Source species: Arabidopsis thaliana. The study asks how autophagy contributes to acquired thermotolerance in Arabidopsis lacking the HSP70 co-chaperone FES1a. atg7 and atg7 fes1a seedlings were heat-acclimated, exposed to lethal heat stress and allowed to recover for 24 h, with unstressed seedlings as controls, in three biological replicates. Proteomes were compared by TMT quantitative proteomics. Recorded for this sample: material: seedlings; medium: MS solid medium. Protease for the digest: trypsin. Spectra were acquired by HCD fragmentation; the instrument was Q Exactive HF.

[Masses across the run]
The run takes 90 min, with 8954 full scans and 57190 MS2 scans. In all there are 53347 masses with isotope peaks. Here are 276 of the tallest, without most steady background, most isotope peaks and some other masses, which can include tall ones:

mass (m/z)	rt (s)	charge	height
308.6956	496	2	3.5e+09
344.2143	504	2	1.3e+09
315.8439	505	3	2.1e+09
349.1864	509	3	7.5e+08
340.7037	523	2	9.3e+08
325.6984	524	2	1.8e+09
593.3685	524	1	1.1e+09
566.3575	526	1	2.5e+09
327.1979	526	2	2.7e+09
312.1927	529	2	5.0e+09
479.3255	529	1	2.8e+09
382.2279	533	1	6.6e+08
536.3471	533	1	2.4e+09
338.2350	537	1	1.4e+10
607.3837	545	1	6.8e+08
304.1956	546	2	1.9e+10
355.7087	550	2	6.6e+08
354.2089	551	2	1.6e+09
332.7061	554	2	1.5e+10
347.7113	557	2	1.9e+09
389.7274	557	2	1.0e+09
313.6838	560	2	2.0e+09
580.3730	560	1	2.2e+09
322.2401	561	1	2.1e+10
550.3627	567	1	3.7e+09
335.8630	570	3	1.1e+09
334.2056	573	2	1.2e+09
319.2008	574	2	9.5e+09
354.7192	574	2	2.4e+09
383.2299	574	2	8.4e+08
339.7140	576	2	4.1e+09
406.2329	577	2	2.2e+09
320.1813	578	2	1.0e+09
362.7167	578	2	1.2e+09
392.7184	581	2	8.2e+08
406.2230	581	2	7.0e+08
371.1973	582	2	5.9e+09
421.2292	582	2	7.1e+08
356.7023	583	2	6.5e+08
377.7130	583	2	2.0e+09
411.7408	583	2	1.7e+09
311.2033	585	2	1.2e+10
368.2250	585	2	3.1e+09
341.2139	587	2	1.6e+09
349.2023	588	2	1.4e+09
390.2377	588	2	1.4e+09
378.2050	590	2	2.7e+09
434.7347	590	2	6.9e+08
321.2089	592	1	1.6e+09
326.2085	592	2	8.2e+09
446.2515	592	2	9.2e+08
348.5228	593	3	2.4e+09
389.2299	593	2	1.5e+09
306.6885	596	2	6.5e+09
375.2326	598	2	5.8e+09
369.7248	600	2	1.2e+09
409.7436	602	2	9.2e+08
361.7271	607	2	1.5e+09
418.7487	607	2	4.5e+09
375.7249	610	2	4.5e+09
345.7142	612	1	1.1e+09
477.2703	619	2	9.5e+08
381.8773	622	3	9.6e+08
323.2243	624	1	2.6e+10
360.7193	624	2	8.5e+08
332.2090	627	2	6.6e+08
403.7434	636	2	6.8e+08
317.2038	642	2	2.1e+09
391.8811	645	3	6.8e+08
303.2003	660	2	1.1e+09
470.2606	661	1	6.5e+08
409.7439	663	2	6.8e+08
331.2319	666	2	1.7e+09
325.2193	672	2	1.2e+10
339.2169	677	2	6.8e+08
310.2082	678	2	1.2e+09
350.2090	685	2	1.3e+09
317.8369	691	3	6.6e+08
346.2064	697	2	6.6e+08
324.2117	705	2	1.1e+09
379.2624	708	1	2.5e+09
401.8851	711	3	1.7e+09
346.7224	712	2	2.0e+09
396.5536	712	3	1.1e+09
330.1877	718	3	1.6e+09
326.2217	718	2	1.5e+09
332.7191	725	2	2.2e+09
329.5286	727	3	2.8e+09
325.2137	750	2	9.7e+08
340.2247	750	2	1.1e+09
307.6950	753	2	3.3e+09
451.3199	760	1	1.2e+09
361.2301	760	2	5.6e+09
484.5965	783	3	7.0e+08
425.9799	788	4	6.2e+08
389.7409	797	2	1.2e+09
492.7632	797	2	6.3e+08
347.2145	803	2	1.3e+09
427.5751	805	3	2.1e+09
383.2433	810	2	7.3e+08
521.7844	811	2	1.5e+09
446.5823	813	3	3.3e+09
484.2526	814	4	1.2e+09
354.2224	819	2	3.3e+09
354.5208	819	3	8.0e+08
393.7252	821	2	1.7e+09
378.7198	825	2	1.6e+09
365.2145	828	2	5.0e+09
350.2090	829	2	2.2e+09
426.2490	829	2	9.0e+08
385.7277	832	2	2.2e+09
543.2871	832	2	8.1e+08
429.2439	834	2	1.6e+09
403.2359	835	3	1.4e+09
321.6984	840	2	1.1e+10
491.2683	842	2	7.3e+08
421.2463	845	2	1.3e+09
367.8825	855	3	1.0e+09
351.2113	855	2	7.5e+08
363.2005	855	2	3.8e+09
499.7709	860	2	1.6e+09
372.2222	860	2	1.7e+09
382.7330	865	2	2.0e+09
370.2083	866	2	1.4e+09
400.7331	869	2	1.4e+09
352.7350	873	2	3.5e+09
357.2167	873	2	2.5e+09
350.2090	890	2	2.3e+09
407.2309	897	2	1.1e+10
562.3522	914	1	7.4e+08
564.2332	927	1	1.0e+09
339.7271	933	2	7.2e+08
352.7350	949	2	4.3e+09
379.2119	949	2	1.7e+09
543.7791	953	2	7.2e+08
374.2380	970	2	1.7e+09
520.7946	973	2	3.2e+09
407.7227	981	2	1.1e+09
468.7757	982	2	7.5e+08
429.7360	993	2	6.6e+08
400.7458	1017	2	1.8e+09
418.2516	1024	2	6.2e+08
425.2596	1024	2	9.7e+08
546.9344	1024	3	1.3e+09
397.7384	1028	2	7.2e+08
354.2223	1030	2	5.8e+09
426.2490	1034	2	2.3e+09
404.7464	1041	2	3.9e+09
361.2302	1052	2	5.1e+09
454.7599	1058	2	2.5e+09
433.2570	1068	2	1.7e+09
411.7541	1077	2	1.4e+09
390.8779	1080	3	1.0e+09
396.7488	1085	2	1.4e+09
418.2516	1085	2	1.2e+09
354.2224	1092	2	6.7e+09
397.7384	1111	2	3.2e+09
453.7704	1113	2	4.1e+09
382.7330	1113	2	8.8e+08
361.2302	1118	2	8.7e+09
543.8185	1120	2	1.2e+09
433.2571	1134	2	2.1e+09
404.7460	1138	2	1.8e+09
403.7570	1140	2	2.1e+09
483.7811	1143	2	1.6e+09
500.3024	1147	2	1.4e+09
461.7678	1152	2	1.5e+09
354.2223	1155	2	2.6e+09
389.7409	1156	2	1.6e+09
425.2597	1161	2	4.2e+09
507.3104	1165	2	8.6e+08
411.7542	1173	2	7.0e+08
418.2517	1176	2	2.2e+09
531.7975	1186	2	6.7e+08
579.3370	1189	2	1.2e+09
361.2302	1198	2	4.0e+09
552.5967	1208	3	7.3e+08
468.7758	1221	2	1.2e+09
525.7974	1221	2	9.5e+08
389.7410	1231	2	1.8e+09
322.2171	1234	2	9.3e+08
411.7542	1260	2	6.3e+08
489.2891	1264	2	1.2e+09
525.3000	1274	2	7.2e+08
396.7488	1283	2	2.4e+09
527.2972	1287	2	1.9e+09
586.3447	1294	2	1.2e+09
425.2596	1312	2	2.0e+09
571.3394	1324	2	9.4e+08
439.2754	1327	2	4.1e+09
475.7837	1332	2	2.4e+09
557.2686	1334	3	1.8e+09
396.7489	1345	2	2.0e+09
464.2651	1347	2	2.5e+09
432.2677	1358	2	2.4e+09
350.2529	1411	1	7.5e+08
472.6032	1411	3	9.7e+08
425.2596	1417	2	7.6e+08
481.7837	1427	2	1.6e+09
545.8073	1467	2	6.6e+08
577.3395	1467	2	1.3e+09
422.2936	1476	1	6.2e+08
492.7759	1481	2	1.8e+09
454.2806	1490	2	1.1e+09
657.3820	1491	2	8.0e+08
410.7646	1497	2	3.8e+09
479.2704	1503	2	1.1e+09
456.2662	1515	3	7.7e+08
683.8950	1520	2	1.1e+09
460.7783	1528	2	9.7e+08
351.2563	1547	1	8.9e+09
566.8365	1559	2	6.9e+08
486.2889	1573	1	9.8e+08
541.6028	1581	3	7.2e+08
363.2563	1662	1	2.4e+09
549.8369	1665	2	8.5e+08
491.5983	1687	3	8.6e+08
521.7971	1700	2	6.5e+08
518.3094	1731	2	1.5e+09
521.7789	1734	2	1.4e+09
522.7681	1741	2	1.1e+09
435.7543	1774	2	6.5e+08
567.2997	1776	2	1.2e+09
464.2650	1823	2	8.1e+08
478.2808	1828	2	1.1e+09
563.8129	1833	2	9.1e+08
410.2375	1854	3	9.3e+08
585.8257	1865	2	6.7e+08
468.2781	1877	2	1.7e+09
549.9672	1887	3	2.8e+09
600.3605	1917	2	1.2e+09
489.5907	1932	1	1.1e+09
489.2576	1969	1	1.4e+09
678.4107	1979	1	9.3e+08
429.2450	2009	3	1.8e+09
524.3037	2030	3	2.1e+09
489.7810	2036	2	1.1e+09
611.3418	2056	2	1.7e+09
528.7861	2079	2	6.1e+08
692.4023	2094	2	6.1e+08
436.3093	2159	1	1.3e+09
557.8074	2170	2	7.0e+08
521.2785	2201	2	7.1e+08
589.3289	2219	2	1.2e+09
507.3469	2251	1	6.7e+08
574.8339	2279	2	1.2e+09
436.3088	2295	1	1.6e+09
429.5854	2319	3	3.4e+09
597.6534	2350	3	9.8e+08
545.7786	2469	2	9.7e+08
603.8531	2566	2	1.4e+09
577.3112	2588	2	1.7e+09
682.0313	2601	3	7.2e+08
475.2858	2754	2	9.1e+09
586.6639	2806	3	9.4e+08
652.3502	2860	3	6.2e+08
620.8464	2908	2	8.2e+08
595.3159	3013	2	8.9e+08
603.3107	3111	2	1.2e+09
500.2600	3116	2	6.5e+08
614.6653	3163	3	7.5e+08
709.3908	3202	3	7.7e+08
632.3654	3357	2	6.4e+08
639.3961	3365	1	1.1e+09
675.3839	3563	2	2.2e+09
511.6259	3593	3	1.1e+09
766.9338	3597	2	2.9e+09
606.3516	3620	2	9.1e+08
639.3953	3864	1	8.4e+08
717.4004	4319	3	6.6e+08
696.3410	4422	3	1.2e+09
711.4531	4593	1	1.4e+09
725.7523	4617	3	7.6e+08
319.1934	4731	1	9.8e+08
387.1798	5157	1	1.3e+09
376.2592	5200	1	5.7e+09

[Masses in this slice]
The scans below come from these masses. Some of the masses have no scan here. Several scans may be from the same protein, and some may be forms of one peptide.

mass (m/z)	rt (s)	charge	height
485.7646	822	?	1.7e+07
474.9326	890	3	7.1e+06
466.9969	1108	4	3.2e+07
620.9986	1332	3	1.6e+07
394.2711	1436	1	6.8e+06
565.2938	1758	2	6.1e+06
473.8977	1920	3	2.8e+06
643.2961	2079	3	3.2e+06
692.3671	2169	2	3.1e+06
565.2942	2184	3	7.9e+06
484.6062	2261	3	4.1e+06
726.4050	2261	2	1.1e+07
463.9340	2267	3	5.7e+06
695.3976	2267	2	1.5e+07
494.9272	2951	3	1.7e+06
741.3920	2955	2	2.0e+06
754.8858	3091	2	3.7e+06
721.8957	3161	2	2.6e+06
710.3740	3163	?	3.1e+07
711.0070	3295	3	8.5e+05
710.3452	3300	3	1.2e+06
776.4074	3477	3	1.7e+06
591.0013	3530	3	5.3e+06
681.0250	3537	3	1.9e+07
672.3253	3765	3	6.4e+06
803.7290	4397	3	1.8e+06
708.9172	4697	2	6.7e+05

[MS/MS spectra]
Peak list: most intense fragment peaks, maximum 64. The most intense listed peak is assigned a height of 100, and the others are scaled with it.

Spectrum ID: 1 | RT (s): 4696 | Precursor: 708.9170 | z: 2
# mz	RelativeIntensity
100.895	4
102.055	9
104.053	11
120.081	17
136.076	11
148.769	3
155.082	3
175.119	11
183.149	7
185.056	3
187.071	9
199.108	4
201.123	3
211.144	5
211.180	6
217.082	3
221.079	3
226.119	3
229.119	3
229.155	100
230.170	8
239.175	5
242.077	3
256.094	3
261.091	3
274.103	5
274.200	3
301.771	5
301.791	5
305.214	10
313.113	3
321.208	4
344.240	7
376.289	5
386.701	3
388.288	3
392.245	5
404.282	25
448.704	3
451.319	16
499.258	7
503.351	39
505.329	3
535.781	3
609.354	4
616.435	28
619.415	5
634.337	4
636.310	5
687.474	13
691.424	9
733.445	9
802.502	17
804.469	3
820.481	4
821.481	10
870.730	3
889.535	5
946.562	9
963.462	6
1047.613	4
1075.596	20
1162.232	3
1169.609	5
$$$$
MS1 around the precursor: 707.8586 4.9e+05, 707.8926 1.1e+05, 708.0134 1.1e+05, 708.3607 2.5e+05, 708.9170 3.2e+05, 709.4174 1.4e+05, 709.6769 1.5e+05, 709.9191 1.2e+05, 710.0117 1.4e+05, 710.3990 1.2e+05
Best hit: (+304.21)-VVIADSGELPL (secure, 99%)
From: Peptidyl-prolyl cis-trans isomerase CYP19-4 (CYP19-4, Q8LDP4)
Peaks accounted for: 229.155 [y_2], 503.351 [b_2], 616.435 [b_3], 404.282 [b_1], 1075.596 [b_8], 802.502 [b_5], 687.474 [b_4], 305.214 [cleaved tag], 946.562 [b_7], 102.055 [imm E], 187.071 [int AD], 376.289 [a_1], 889.535 [b_6], 211.144 [y_2-H2O], 274.103 [int ADS], 256.094 [int ADS-H2O]

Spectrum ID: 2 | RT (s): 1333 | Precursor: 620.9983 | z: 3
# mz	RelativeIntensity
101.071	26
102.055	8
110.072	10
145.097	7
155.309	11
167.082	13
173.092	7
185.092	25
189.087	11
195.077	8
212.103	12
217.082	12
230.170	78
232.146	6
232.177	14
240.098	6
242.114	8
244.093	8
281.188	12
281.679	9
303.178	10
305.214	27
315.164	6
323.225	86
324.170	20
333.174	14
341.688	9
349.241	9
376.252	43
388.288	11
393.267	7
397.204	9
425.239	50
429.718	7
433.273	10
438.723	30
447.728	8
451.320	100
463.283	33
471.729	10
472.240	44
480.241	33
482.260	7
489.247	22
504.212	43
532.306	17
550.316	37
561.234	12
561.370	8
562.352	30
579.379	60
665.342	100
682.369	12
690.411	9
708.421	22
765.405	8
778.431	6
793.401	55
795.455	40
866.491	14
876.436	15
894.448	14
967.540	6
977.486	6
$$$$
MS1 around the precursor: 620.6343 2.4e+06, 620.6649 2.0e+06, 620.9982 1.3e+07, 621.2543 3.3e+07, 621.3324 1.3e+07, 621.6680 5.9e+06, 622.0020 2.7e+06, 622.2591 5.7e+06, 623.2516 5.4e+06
Best hit: (+304.21)-ASSDQTTASEQK(+304.21) (secure, 99%)
From: hypothetical protein (At1g27090, A0A178W3A8)
Peaks accounted for: 665.342 [b_4], 451.320 [y_1], 579.379 [y_2], 793.401 [b_5], 425.239 [y_5-NH3++], 376.252 [b_1], 795.455 [y_4], 550.316 [b_3], 463.283 [b_2], 562.352 [y_2-NH3], 305.214 [cleaved tag], 101.071 [imm Q], 708.421 [y_3], 532.306 [b_3-H2O], 876.436 [b_6-H2O], 894.448 [b_6], 866.491 [y_5], 217.082 [int SE], 189.087 [int SE-CO], 690.411 [y_3-H2O], 281.679 [y_2-NH3++], 244.093 [int DQ], 561.370 [y_2-H2O], 102.055 [imm E], 765.405 [a_5], 173.092 [int TA], 145.097 [int TA-CO], 778.431 [y_4-NH3], 977.486 [b_7-H2O], 967.540 [y_6]

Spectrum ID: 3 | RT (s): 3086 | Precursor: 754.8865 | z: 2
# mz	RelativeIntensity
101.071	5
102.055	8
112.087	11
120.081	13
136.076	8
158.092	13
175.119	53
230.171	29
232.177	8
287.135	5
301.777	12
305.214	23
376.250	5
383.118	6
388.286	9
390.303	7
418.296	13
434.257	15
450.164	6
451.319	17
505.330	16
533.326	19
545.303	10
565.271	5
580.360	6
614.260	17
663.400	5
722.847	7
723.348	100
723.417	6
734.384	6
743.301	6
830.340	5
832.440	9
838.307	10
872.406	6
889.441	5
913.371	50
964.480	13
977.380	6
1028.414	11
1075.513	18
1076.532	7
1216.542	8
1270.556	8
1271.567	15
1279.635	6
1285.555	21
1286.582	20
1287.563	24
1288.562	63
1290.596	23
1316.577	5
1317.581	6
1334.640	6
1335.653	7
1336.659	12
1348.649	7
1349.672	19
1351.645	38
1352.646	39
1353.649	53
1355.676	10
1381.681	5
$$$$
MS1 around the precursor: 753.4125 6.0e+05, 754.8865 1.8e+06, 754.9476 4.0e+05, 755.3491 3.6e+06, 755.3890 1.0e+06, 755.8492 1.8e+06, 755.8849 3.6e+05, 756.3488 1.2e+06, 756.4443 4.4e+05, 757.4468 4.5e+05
Best hit: (+304.21)-EWNTELQER (probable, 90%)
From: Nuclear pore complex protein NUP62 (NUP62, Q8L7F7)
Peaks accounted for: 175.119 [y_1], 305.214 [cleaved tag], 1075.513 [y_8], 434.257 [b_1], 158.092 [y_1-NH3], 964.480 [b_5], 1336.659 [b_8 2nd isotope], 112.087 [imm R-NH3], 545.303 [y_4], 102.055 [imm E], 1335.653 [b_8 isotope], 734.384 [b_3], 1334.640 [b_8], 872.406 [y_7-NH3], 287.135 [y_2-NH3], 889.441 [y_7], 101.071 [imm Q]

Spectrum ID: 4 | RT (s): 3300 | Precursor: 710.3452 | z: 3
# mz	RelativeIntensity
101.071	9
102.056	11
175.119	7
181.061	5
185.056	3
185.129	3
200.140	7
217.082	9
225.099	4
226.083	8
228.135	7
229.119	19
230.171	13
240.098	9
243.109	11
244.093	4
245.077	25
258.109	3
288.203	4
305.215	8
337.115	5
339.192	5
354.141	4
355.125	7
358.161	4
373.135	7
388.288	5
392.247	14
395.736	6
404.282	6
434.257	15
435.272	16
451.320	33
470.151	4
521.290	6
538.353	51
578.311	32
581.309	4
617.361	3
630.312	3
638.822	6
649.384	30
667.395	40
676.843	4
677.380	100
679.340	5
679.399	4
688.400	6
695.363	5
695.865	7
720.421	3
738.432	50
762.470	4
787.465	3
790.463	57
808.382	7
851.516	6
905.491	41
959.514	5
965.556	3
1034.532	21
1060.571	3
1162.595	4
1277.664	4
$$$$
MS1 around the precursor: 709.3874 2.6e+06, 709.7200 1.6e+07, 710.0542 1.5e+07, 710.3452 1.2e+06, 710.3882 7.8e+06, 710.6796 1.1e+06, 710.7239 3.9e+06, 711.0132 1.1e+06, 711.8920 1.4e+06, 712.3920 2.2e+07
Best hit: (+304.21)-VC(+57.02)DEC(+57.02)TTGDVATVELR (probable, 90%)
From: 3-isopropylmalate dehydratase small subunit 1 (SSU1, Q9ZW85)
Peaks accounted for: 102.056 [imm E], 305.215 [cleaved tag], 175.119 [y_1], 808.382 [b_4], 688.400 [y_6], 404.282 [b_1], 679.340 [b_3], 959.514 [y_9], 581.309 [y_11++], 288.203 [y_2], 787.465 [y_7], 617.361 [y_5], 1060.571 [y_10]

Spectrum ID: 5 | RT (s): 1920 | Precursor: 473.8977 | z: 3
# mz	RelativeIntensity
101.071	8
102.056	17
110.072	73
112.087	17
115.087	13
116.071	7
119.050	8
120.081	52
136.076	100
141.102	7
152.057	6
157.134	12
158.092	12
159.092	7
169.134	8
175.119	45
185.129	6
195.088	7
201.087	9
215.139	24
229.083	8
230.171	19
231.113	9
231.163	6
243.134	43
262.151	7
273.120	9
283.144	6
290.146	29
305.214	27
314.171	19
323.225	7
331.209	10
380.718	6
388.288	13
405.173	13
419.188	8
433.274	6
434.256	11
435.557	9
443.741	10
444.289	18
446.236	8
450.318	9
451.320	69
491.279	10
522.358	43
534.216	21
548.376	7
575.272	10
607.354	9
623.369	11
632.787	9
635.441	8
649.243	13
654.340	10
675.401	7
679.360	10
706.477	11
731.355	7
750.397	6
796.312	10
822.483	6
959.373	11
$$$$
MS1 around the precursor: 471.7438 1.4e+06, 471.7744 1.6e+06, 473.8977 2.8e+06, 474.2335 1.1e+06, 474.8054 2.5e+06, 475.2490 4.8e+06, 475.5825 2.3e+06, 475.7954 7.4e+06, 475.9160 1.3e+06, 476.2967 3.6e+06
Best hit: (+304.21)-RYFDEDRD (secure, 99%)
From: Excitatory amino acid transporter (At4g20150, Q94AL6)
Peaks accounted for: 136.076 [imm Y], 120.081 [imm F], 290.146 [y_2], 305.214 [cleaved tag], 534.216 [y_4], 102.056 [imm E], 112.087 [imm R-NH3], 649.243 [y_5], 405.173 [y_3], 959.373 [y_7], 796.312 [y_6], 443.741 [b_4++], 607.354 [b_2-NH3], 273.120 [y_2-NH3], 231.163 [b_1++]

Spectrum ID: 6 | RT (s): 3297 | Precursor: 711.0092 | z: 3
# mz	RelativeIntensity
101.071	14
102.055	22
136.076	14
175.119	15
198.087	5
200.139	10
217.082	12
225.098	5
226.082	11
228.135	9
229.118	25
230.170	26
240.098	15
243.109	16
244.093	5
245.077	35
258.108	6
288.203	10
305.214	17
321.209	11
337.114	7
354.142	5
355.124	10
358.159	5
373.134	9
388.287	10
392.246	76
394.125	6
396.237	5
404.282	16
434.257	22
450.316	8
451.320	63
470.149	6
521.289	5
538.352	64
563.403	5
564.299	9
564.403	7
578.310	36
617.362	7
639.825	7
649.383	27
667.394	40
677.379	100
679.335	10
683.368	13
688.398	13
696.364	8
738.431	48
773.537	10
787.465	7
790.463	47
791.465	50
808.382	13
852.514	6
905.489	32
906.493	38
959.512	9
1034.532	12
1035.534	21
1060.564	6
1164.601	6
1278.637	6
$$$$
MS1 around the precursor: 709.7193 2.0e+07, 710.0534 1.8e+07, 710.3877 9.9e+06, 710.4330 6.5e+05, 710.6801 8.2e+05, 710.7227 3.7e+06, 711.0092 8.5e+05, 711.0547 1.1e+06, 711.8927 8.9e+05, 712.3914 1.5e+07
Best hit: (+304.21)-VC(+57.02)DEC(+57.02)TTGDVATVELR isolated at M+2 (probable, 90%)
From: 3-isopropylmalate dehydratase small subunit 1 (SSU1, Q9ZW85)
Peaks accounted for: 102.055 [imm E], 305.214 [cleaved tag], 404.282 [b_1], 175.119 [y_1], 688.398 [y_6], 808.382 [b_4], 288.203 [y_2], 679.335 [b_3], 959.512 [y_9], 787.465 [y_7], 617.362 [y_5], 1060.564 [y_10]

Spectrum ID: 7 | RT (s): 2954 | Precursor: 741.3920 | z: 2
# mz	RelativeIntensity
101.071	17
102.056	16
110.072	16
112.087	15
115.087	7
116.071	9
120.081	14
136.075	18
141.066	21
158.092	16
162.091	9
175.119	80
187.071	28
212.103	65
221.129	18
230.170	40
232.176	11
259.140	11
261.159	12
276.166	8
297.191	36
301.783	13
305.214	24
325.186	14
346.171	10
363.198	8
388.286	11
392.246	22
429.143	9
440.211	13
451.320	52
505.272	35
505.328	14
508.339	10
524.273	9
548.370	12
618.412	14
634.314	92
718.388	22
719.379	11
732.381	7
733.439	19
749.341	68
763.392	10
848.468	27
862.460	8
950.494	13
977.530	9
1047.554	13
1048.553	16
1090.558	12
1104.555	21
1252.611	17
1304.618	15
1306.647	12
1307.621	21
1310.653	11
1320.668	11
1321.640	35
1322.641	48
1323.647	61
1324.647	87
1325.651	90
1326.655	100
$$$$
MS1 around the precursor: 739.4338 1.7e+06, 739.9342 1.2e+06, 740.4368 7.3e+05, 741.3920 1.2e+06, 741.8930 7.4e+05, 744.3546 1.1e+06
Best hit: (+304.21)-SLLDDEAASTR (secure, 99%)
From: Nuclear pore complex protein NUP62 (NUP62, Q8L7F7)
Peaks accounted for: 634.314 [y_6], 175.119 [y_1], 749.341 [y_7], 505.272 [y_5], 848.468 [b_5], 305.214 [cleaved tag], 392.246 [b_1], 733.439 [b_4], 1048.553 [b_7], 158.092 [y_1-NH3], 102.056 [imm E], 112.087 [imm R-NH3], 618.412 [b_3], 505.328 [b_2], 259.140 [y_2-NH3], 346.171 [y_3-NH3], 276.166 [y_2], 363.198 [y_3], 732.381 [parent-H2O++]

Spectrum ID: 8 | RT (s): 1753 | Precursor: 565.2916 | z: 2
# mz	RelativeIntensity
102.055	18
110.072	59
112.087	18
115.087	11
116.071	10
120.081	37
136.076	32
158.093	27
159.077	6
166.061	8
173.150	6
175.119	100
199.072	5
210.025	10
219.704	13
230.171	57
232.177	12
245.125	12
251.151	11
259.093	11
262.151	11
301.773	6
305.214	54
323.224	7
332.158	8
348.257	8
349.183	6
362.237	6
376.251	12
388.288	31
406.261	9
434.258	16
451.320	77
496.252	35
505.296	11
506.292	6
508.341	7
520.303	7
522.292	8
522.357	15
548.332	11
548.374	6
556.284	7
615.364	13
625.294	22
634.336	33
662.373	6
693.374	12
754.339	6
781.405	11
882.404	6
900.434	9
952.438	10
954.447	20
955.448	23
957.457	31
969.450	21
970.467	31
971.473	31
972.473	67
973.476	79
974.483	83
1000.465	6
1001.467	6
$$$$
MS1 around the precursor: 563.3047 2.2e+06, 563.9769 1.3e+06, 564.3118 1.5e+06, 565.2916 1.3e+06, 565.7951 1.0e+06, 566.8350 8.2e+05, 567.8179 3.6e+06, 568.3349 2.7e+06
Best hit: (+304.21)-AEEFSSR (secure, 99%)
From: Nuclear pore complex protein NUP62 (NUP62, Q8L7F7)
Peaks accounted for: 175.119 [y_1], 305.214 [cleaved tag], 120.081 [imm F], 496.252 [y_4], 634.336 [b_3], 158.093 [y_1-NH3], 625.294 [y_5], 112.087 [imm R-NH3], 102.055 [imm E], 245.125 [y_2-NH3], 376.251 [b_1], 781.405 [b_4], 505.296 [b_2], 262.151 [y_2], 332.158 [y_3-NH3], 348.257 [a_1], 556.284 [parent-H2O++], 349.183 [y_3], 754.339 [y_6]

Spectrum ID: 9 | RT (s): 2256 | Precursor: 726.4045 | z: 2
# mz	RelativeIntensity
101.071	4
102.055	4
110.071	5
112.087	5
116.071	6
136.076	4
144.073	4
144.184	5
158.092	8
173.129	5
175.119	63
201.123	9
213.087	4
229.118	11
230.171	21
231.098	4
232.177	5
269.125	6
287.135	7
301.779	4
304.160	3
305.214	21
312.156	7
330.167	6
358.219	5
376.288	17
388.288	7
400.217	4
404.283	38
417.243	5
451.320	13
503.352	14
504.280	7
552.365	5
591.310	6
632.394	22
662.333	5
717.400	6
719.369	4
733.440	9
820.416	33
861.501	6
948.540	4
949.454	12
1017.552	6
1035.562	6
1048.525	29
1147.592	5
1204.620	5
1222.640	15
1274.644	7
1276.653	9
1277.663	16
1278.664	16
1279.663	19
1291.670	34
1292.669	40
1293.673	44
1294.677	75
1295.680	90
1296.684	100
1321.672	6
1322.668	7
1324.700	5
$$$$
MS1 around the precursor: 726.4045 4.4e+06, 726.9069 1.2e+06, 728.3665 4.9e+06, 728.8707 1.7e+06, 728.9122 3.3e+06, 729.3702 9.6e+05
Best hit: (+304.21)-VVETQSSLER (secure, 99%)
From: Nuclear pore complex protein NUP62 (NUP62, Q8L7F7)
Peaks accounted for: 175.119 [y_1], 404.283 [b_1], 820.416 [y_7], 1048.525 [y_9], 632.394 [b_3], 305.214 [cleaved tag], 376.288 [a_1], 503.352 [b_2], 949.454 [y_8], 733.440 [b_4], 158.092 [y_1-NH3], 287.135 [y_2-NH3], 312.156 [int VET-H2O], 504.280 [y_4], 591.310 [y_5], 1035.562 [b_7], 1017.552 [b_7-H2O], 861.501 [b_5], 717.400 [parent-H2O++], 330.167 [int VET], 112.087 [imm R-NH3], 417.243 [y_3], 719.369 [y_6], 102.055 [imm E], 948.540 [b_6], 101.071 [imm Q], 400.217 [y_3-NH3], 304.160 [y_2]

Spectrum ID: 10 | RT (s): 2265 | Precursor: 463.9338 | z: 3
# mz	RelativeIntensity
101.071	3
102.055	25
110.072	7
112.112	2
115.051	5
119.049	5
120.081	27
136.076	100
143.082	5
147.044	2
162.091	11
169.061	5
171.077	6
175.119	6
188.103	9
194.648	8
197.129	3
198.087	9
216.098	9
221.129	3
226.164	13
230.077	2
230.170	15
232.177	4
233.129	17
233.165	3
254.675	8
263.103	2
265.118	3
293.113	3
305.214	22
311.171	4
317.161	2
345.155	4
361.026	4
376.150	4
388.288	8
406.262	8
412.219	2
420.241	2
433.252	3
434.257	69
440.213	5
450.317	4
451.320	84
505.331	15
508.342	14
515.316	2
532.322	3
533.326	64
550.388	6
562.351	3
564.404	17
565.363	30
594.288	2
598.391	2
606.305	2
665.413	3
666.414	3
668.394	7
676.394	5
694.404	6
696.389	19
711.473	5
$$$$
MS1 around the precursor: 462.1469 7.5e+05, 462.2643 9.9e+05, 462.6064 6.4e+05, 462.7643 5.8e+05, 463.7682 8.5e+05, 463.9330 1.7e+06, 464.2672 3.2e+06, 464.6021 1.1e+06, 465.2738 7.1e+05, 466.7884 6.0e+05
Best hit: (+304.21)-EVYEGGK(+304.21) (secure, 99%)
From: Cyclase-like protein 1 (CYCLASE1, Q93V74)
Peaks accounted for: 136.076 [imm Y], 451.320 [y_1], 434.257 [b_1], 533.326 [b_2], 565.363 [y_3], 102.055 [imm E], 305.214 [cleaved tag], 696.389 [b_3], 505.331 [a_2], 508.342 [y_2], 226.164 [y_1++], 406.262 [a_1], 254.675 [y_2++], 668.394 [a_3], 694.404 [y_4], 676.394 [y_4-H2O], 115.051 [int GG], 293.113 [int YE], 265.118 [int YE-CO], 515.316 [b_2-H2O]

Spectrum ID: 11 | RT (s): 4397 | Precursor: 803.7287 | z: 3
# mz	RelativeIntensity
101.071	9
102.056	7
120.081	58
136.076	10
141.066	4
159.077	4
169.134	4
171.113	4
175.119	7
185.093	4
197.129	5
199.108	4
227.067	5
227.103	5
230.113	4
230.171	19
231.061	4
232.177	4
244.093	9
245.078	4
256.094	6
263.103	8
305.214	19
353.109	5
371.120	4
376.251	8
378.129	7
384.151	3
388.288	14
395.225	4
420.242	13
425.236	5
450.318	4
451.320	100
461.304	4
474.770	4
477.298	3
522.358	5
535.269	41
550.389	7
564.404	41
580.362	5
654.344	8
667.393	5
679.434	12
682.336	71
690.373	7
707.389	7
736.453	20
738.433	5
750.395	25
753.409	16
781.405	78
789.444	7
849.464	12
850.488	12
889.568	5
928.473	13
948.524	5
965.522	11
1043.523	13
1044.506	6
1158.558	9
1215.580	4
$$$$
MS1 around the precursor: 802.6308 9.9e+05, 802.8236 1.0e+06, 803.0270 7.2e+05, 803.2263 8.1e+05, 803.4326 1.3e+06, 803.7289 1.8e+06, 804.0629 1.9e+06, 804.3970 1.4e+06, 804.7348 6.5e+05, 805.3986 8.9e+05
Best hit: (+304.21)-DDFVFDDGTQDNGDLK(+304.21) (secure, 99%)
From: Protein NAR1 (NAR1, Q94CL6)
Peaks accounted for: 451.320 [y_1], 781.405 [b_4], 682.336 [b_3], 120.081 [imm F], 564.404 [y_2], 535.269 [b_2], 736.453 [y_4], 305.214 [cleaved tag], 753.409 [a_4], 928.473 [b_5], 420.242 [b_1], 679.434 [y_3], 850.488 [y_5], 965.522 [y_6], 101.071 [imm Q], 244.093 [int QD], 263.103 [int DF], 654.344 [a_3], 378.129 [int FDD], 230.113 [int TQ], 141.066 [int GT-H2O], 231.061 [int DD], 159.077 [int GT]

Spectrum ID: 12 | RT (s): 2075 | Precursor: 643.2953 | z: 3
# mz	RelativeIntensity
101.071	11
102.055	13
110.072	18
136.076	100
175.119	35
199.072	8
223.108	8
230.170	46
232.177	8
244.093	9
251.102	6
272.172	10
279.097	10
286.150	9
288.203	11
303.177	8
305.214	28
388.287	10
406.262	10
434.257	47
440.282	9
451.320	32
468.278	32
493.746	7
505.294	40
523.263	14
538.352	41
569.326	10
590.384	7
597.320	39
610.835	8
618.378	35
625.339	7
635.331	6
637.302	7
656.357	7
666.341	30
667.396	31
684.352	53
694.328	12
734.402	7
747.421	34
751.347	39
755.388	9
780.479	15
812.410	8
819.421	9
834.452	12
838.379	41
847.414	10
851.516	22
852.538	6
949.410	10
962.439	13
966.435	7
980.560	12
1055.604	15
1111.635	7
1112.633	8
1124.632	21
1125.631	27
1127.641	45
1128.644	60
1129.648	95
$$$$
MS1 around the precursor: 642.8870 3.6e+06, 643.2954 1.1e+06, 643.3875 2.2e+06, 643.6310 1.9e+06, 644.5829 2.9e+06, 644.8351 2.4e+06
Best hit: (+304.21)-YESYDQSGGNGYQR (secure, 99%)
From: hypothetical protein (At1g27090, A0A178W3A8)
Peaks accounted for: 136.076 [imm Y], 684.352 [b_3], 838.379 [y_8], 751.347 [y_7], 597.320 [b_2], 175.119 [y_1], 468.278 [b_1], 666.341 [b_3-H2O], 305.214 [cleaved tag], 523.263 [y_4], 962.439 [b_5], 102.055 [imm E], 694.328 [y_6], 101.071 [imm Q], 949.410 [y_9-NH3], 569.326 [a_2], 847.414 [b_4], 819.421 [a_4], 440.282 [a_1], 286.150 [y_2-NH3], 303.177 [y_2], 966.435 [y_9], 656.357 [a_3], 637.302 [y_5]

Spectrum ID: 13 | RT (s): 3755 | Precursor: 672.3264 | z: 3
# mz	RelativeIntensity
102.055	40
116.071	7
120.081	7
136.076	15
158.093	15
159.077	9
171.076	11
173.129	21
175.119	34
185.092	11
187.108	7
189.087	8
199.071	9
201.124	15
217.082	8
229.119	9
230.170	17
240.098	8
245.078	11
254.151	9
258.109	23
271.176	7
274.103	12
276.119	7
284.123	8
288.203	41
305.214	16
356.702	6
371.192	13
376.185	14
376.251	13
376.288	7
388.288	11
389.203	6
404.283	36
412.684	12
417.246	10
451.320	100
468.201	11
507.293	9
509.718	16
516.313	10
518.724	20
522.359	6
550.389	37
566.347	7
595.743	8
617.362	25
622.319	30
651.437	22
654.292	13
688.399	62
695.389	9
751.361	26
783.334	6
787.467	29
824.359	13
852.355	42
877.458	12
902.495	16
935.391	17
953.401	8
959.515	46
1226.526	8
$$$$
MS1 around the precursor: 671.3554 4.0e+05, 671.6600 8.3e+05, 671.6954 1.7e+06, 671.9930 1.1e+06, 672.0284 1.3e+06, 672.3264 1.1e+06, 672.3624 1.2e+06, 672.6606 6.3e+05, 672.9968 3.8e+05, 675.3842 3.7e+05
Compared with scan 4, the neutral mass is about 114.06 Da lighter. The peaks in common include that scan's b_1, y_1, y_2, y_5, y_6, y_7 and y_9.
Best hit: (+304.21)-VCDECTTGDVATVELR (secure, 99%)
From: 3-isopropylmalate dehydratase small subunit 1 (SSU1, Q9ZW85)
Peaks accounted for: 688.399 [y_6], 959.515 [y_9], 288.203 [y_2], 102.055 [imm E], 404.283 [b_1], 175.119 [y_1], 622.319 [b_3], 787.467 [y_7], 751.361 [b_4], 617.362 [y_5], 305.214 [cleaved tag], 902.495 [y_8], 158.093 [y_1-NH3], 274.103 [int TGD], 417.246 [y_3], 516.313 [y_4], 507.293 [b_2], 271.176 [y_2-NH3], 376.288 [a_1]

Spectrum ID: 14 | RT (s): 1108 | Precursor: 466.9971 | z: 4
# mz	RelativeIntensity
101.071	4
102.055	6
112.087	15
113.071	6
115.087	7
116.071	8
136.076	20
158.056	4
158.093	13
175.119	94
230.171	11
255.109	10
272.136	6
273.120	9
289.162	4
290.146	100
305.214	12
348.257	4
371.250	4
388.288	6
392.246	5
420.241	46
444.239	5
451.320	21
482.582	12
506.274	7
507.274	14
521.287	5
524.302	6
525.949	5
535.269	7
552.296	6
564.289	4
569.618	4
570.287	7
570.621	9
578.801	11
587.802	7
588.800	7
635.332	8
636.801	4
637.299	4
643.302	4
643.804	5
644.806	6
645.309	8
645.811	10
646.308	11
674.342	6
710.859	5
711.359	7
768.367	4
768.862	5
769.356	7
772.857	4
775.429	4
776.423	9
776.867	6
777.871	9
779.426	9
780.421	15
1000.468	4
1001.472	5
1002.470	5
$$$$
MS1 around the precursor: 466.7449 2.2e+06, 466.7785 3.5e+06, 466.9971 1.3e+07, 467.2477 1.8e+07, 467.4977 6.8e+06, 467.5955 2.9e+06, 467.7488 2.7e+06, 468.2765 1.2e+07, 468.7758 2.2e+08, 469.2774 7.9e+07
Best hit: (+304.21)-DDRYSSK(+304.21)DDR (secure, 99%)
From: Glycine-rich RNA-binding protein RZ1A (RZ1A, Q9LIN3)
Peaks accounted for: 290.146 [y_2], 175.119 [y_1], 420.241 [b_1], 136.076 [imm Y], 112.087 [imm R-NH3], 507.274 [a_2], 158.093 [y_1-NH3], 305.214 [cleaved tag], 482.582 [y_9+++], 578.801 [y_7-H2O++], 273.120 [y_2-NH3], 506.274 [y_6++], 535.269 [b_2], 587.802 [y_7++], 272.136 [y_2-H2O], 674.342 [b_3-NH3], 392.246 [a_1], 525.949 [b_8+++], 444.239 [y_8+++], 564.289 [b_9+++]

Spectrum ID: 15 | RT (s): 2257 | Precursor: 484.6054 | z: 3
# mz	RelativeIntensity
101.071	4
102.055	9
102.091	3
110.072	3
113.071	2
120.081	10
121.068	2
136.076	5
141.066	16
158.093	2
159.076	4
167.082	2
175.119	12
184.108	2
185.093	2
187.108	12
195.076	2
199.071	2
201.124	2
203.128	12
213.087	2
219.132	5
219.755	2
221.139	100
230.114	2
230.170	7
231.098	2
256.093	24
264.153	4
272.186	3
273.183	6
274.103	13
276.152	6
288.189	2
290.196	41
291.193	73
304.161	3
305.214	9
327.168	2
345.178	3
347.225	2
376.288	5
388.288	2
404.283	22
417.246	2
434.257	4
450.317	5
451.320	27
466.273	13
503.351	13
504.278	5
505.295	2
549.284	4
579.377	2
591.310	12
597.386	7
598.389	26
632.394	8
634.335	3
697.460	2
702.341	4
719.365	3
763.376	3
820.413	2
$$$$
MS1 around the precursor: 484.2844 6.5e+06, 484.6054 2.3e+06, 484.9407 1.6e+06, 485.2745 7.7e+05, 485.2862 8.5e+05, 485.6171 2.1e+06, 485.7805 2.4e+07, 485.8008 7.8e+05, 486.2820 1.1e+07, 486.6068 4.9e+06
The same neutral mass as scan 9, at another charge and at about the same time. Shared peaks include scan 9's b_3, y_1, y_2, y_3, y_4, y_5, y_6 and y_7.
Best hit: (+304.21)-VVETQSSLER (secure, 99%)
From: Nuclear pore complex protein NUP62 (NUP62, Q8L7F7)
Peaks accounted for: 404.283 [b_1], 503.351 [b_2], 175.119 [y_1], 591.310 [y_5], 102.055 [imm E], 305.214 [cleaved tag], 632.394 [b_3], 376.288 [a_1], 504.278 [y_4], 101.071 [imm Q], 702.341 [y_6-NH3], 304.161 [y_2], 719.365 [y_6], 417.246 [y_3], 158.093 [y_1-NH3], 820.413 [y_7]

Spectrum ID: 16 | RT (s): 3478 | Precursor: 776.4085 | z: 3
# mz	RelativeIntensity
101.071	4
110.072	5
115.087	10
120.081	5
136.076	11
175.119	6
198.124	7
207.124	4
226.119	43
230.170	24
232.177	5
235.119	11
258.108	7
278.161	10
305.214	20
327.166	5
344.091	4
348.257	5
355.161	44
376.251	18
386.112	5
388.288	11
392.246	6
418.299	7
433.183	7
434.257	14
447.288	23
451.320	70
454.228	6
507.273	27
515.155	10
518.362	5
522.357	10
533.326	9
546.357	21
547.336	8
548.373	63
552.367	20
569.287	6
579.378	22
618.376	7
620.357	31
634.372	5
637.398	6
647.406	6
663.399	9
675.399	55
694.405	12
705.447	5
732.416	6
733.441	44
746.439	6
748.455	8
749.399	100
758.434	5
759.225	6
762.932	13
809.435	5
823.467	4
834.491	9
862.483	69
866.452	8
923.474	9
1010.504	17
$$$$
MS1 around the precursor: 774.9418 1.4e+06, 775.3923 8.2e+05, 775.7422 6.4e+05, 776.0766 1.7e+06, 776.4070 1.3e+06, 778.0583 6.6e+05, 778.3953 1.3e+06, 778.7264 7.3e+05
Best hit: (+304.21)-EVTDIPQEVSGGDDGAK(+304.21) isolated at M+2 (secure, 98%)
From: hypothetical protein (At1g27090, A0A178W3A8)
Peaks accounted for: 749.399 [b_4], 451.320 [y_1], 862.483 [b_5], 355.161 [int PQE], 579.378 [y_3], 305.214 [cleaved tag], 1010.504 [y_8], 434.257 [b_1], 694.405 [y_4], 522.357 [y_2], 923.474 [y_7], 834.491 [a_5], 533.326 [b_2], 866.452 [y_6], 454.228 [int DIPQ], 634.372 [b_3], 809.435 [y_5], 101.071 [imm Q]

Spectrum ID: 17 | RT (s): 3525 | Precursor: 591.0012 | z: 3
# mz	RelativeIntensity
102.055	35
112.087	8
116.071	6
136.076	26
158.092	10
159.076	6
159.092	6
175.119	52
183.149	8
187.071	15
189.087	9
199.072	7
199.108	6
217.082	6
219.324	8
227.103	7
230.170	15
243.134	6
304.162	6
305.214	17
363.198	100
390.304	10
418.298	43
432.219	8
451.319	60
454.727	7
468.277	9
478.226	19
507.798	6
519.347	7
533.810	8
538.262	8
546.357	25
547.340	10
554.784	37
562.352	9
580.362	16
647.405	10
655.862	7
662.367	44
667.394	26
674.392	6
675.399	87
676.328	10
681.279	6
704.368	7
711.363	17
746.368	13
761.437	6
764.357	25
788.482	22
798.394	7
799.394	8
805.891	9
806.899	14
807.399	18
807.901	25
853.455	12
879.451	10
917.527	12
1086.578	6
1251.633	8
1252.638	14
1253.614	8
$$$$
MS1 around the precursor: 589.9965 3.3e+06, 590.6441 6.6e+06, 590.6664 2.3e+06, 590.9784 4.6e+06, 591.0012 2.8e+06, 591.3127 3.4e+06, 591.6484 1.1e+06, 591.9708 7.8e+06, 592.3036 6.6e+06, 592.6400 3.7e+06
Best hit: (+304.21)-LQELEGESEK(+304.21) isolated at M+1 (secure, 99%)
From: 1,4-alpha-glucan branching enzyme (AT9943_LOCUS18239, A0A7G2F5C1)
Peaks accounted for: 675.399 [b_3], 451.319 [y_1], 418.298 [b_1], 102.055 [imm E], 667.394 [y_3], 546.357 [b_2], 788.482 [b_4], 305.214 [cleaved tag], 580.362 [y_2], 917.527 [b_5], 853.455 [y_5], 647.405 [a_3], 390.304 [a_1], 562.352 [y_2-H2O]

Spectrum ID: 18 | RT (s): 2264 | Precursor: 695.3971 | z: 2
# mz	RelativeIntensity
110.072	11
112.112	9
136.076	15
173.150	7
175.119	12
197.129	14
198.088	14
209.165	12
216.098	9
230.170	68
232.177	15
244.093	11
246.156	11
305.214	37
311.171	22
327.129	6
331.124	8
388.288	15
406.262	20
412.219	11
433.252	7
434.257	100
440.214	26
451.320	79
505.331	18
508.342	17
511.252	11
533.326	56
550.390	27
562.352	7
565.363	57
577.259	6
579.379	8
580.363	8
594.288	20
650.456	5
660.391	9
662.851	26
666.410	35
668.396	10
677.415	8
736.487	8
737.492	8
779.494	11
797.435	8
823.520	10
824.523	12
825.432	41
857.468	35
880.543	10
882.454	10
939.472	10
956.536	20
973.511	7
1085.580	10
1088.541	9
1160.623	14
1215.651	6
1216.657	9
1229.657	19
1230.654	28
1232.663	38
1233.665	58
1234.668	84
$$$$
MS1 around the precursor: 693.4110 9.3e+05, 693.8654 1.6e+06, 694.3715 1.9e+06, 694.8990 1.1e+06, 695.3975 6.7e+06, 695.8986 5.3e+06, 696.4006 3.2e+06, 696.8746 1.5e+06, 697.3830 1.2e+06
Same neutral mass as scan 10, at another charge and at about the same time. The peaks in common include scan 10's b_1, b_2, y_1, y_2 and y_3.
Best hit: (+304.21)-EVYEGGK(+304.21) (probable, 95%)
From: Cyclase-like protein 1 (CYCLASE1, Q93V74)
Peaks accounted for: 434.257 [b_1], 451.320 [y_1], 565.363 [y_3], 533.326 [b_2], 825.432 [b_4], 305.214 [cleaved tag], 857.468 [y_5], 406.262 [a_1], 956.536 [y_6], 505.331 [a_2], 508.342 [y_2], 136.076 [imm Y], 244.093 [int EGG], 668.396 [a_3], 882.454 [b_5], 939.472 [b_6], 797.435 [a_4]

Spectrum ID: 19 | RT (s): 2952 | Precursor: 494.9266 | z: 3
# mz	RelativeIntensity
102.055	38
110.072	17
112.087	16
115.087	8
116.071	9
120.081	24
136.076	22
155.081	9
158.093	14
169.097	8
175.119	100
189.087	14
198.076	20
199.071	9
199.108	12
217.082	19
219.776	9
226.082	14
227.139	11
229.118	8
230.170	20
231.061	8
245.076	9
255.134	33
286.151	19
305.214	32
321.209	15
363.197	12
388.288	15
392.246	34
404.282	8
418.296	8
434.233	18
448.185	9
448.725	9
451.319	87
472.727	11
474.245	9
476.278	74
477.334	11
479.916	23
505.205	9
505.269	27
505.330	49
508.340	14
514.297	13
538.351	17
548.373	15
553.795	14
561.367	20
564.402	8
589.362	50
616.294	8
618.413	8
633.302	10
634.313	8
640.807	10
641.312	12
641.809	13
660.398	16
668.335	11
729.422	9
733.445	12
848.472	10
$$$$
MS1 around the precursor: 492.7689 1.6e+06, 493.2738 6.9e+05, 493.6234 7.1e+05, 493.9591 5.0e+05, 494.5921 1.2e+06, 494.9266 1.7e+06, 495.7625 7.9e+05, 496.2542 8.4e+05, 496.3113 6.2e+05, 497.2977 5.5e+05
Best hit: (+304.21)-SLLDDEAASTR isolated at M+1 (probable, 90%)
From: Nuclear pore complex protein NUP62 (NUP62, Q8L7F7)
Peaks accounted for: 175.119 [y_1], 505.330 [b_2], 102.055 [imm E], 392.246 [b_1], 305.214 [cleaved tag], 505.269 [y_5], 434.233 [y_4], 112.087 [imm R-NH3], 158.093 [y_1-NH3], 733.445 [b_4], 363.197 [y_3], 477.334 [a_2], 848.472 [b_5], 634.313 [y_6], 618.413 [b_3]

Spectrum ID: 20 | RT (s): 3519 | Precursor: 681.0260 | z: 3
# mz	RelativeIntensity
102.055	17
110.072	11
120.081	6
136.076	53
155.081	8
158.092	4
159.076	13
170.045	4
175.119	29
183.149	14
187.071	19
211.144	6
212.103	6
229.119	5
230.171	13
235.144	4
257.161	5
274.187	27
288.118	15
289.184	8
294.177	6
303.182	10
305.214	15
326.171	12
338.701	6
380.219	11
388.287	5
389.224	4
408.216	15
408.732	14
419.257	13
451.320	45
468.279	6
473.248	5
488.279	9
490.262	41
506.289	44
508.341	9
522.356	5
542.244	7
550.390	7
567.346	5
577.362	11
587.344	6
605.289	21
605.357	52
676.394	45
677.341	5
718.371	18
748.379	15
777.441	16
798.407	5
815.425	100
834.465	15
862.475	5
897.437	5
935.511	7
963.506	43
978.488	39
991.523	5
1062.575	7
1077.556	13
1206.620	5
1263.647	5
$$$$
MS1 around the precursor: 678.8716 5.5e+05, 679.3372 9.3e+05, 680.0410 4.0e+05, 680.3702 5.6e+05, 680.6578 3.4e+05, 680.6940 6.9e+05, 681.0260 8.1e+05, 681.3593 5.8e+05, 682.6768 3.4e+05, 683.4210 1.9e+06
Best hit: (+304.21)-NSVATGEVYPLDSEVR isolated at M+1 (secure, 99%)
From: 3-isopropylmalate dehydratase small subunit 1 (SSU1, Q9ZW85)
Peaks accounted for: 815.425 [y_7], 136.076 [imm Y], 605.357 [b_3], 676.394 [b_4], 506.289 [b_2], 963.506 [b_7], 490.262 [y_4], 978.488 [y_8], 175.119 [y_1], 274.187 [y_2], 605.289 [y_5], 187.071 [int GE], 718.371 [y_6], 102.055 [imm E], 777.441 [b_5], 834.465 [b_6], 288.118 [int TGE], 408.216 [y_7++], 305.214 [cleaved tag], 183.149 [int PL-CO], 159.076 [int TG], 419.257 [b_1], 1077.556 [y_9], 326.171 [int PLD], 577.362 [a_3], 488.279 [b_2-H2O], 935.511 [a_7], 542.244 [int PLDSE], 1062.575 [b_8], 587.344 [b_3-H2O], 211.144 [int PL], 229.119 [int EV], 257.161 [y_2-NH3], 158.092 [y_1-NH3]

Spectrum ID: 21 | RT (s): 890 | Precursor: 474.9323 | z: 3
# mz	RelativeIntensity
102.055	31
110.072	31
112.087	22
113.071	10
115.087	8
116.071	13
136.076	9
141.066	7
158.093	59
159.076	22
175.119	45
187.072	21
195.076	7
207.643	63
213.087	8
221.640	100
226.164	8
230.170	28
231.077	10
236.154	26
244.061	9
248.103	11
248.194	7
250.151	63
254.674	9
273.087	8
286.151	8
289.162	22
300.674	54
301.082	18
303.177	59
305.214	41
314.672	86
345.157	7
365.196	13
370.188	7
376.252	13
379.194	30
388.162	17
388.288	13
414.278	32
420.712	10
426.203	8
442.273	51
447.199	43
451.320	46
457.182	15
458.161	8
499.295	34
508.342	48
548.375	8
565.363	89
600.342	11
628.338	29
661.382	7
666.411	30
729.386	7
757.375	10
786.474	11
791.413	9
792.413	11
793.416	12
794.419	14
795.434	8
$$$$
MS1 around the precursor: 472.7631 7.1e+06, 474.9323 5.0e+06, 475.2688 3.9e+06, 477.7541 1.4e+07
Best hit: (+304.21)-HGEETGGK(+304.21) (secure, 99%)
From: Dual specificity protein phosphatase PHS1 (PHS1, Q75QN6)
Peaks accounted for: 221.640 [b_1++], 565.363 [y_3], 314.672 [b_3++], 250.151 [b_2++], 442.273 [b_1], 508.342 [y_2], 451.320 [y_1], 305.214 [cleaved tag], 499.295 [b_2], 414.278 [a_1], 110.072 [imm H], 102.055 [imm E], 379.194 [b_4++], 666.411 [y_4], 628.338 [b_3], 159.076 [int TG], 187.072 [int GE], 600.342 [a_3], 420.712 [b_5-H2O++], 757.375 [b_4], 254.674 [y_2++], 226.164 [y_1++], 141.066 [int TG-H2O], 370.188 [b_4-H2O++], 729.386 [a_4]

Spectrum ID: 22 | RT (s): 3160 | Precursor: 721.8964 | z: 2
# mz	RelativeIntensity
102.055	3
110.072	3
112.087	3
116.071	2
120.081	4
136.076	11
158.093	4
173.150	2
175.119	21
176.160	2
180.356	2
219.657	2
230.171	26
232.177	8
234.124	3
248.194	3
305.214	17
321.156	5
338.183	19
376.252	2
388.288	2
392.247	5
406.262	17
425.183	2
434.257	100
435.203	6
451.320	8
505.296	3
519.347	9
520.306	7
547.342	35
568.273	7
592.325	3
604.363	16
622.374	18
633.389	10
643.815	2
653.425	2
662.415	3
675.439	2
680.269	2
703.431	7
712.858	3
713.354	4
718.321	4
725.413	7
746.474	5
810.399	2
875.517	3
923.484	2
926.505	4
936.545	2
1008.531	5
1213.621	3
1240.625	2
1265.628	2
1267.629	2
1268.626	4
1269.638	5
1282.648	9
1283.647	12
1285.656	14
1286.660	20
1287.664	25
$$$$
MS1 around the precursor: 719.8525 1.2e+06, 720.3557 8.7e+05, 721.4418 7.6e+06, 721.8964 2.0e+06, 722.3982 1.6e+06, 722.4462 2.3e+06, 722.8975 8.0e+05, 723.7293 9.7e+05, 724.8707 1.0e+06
Best hit: (+304.21)-SQLLETEYR (secure, 99%)
From: CDK5RAP3 protein homolog (At5g06830, Q9FG23)
Peaks accounted for: 175.119 [y_1], 338.183 [y_2], 305.214 [cleaved tag], 136.076 [imm Y], 633.389 [b_3], 568.273 [y_4], 520.306 [b_2], 746.474 [b_4], 392.247 [b_1], 321.156 [y_2-NH3], 158.093 [y_1-NH3], 875.517 [b_5], 102.055 [imm E], 112.087 [imm R-NH3], 810.399 [y_6], 923.484 [y_7]

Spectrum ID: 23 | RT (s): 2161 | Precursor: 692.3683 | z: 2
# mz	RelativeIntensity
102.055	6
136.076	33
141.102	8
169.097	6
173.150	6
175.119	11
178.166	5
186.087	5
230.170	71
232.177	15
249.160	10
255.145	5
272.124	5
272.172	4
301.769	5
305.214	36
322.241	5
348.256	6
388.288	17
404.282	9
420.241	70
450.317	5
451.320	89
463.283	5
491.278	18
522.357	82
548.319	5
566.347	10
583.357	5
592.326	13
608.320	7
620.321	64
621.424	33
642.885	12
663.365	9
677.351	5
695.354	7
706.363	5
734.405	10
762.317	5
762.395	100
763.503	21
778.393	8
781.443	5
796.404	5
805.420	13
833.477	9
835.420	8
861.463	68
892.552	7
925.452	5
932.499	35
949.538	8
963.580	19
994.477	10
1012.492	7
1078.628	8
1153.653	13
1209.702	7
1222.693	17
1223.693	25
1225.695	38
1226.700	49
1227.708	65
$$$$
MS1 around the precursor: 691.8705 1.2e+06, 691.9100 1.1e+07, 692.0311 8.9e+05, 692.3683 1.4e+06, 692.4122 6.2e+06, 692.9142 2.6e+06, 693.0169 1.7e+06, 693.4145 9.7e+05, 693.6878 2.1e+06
Best hit: (+304.21)-ASDQEIYPR isolated at M+1 (probable, 85%) / other (outside chance, 15%)
From: Dual specificity protein phosphatase PHS1 (PHS1, Q75QN6)
Peaks accounted for: 305.214 [cleaved tag], 136.076 [imm Y], 805.420 [y_6], 175.119 [y_1], 102.055 [imm E], 348.256 [a_1], 548.319 [y_4], 255.145 [y_2-NH3], 463.283 [b_2], 706.363 [b_4], 272.172 [y_2]

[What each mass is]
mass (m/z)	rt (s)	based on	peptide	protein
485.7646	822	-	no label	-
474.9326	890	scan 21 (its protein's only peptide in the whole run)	(+304.21)-HGEETGGK(+304.21)	PHS1 (rests on one peptide)
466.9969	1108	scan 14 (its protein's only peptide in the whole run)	(+304.21)-DDRYSSK(+304.21)DDR	RZ1A (rests on one peptide)
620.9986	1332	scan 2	(+304.21)-ASSDQTTASEQK(+304.21)	hypothetical protein (A0A178W3A8)
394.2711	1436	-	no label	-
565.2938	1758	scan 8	(+304.21)-AEEFSSR	NUP62
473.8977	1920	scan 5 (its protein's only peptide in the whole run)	(+304.21)-RYFDEDRD	Excitatory amino acid transporter (Q94AL6) (rests on one peptide)
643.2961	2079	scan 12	(+304.21)-YESYDQSGGNGYQR	hypothetical protein (A0A178W3A8)
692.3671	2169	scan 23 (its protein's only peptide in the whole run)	(+304.21)-ASDQEIYPR isolated at M+1	PHS1 (rests on one peptide)
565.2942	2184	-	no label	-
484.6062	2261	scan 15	(+304.21)-VVETQSSLER	NUP62
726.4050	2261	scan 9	(+304.21)-VVETQSSLER	NUP62
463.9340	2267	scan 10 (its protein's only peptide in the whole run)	(+304.21)-EVYEGGK(+304.21)	CYCLASE1 (rests on one peptide)
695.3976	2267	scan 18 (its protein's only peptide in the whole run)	(+304.21)-EVYEGGK(+304.21)	CYCLASE1 (rests on one peptide)
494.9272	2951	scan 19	(+304.21)-SLLDDEAASTR isolated at M+1	NUP62
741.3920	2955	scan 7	(+304.21)-SLLDDEAASTR	NUP62
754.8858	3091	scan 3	(+304.21)-EWNTELQER	NUP62
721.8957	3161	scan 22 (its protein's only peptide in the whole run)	(+304.21)-SQLLETEYR	At5g06830 (rests on one peptide)
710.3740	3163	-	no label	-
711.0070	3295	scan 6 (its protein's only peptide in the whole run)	(+304.21)-VC(+57.02)DEC(+57.02)TTGDVATVELR isolated at M+2	SSU1 (rests on one peptide)
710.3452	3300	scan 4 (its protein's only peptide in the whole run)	(+304.21)-VC(+57.02)DEC(+57.02)TTGDVATVELR	SSU1 (rests on one peptide)
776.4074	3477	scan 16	(+304.21)-EVTDIPQEVSGGDDGAK(+304.21) isolated at M+2	hypothetical protein (A0A178W3A8)
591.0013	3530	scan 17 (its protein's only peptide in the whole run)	(+304.21)-LQELEGESEK(+304.21) isolated at M+1	1,4-alpha-glucan branching enzyme (A0A7G2F5C1) (rests on one peptide)
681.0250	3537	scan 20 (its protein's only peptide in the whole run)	(+304.21)-NSVATGEVYPLDSEVR isolated at M+1	SSU1 (rests on one peptide)
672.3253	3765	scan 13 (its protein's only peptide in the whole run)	(+304.21)-VCDECTTGDVATVELR	SSU1 (rests on one peptide)
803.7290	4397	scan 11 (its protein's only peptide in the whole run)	(+304.21)-DDFVFDDGTQDNGDLK(+304.21)	NAR1 (rests on one peptide)
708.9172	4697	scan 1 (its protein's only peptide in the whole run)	(+304.21)-VVIADSGELPL	CYP19-4 (rests on one peptide)

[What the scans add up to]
- Scans 2, 12 and 16: 3 peptides of hypothetical protein (At1g27090, A0A178W3A8). These scans cover residues 90-118 and 373-386 of its 420 residues.
- Scans 3, 7, 8, 9, 15 and 19: 4 peptides of Nuclear pore complex protein NUP62 (NUP62, Q8L7F7). These scans cover residues 549-557, 592-601, 634-644 and 710-716 of its 739 residues.
- Scans 4, 6, 13 and 20: 2 peptides of 3-isopropylmalate dehydratase small subunit 1 (SSU1, Q9ZW85). These scans cover residues 173-204 of its 251 residues.
- Scans 21 and 23: 2 peptides of Dual specificity protein phosphatase PHS1 (PHS1, Q75QN6). These scans cover residues 436-444 and 780-787 of its 929 residues.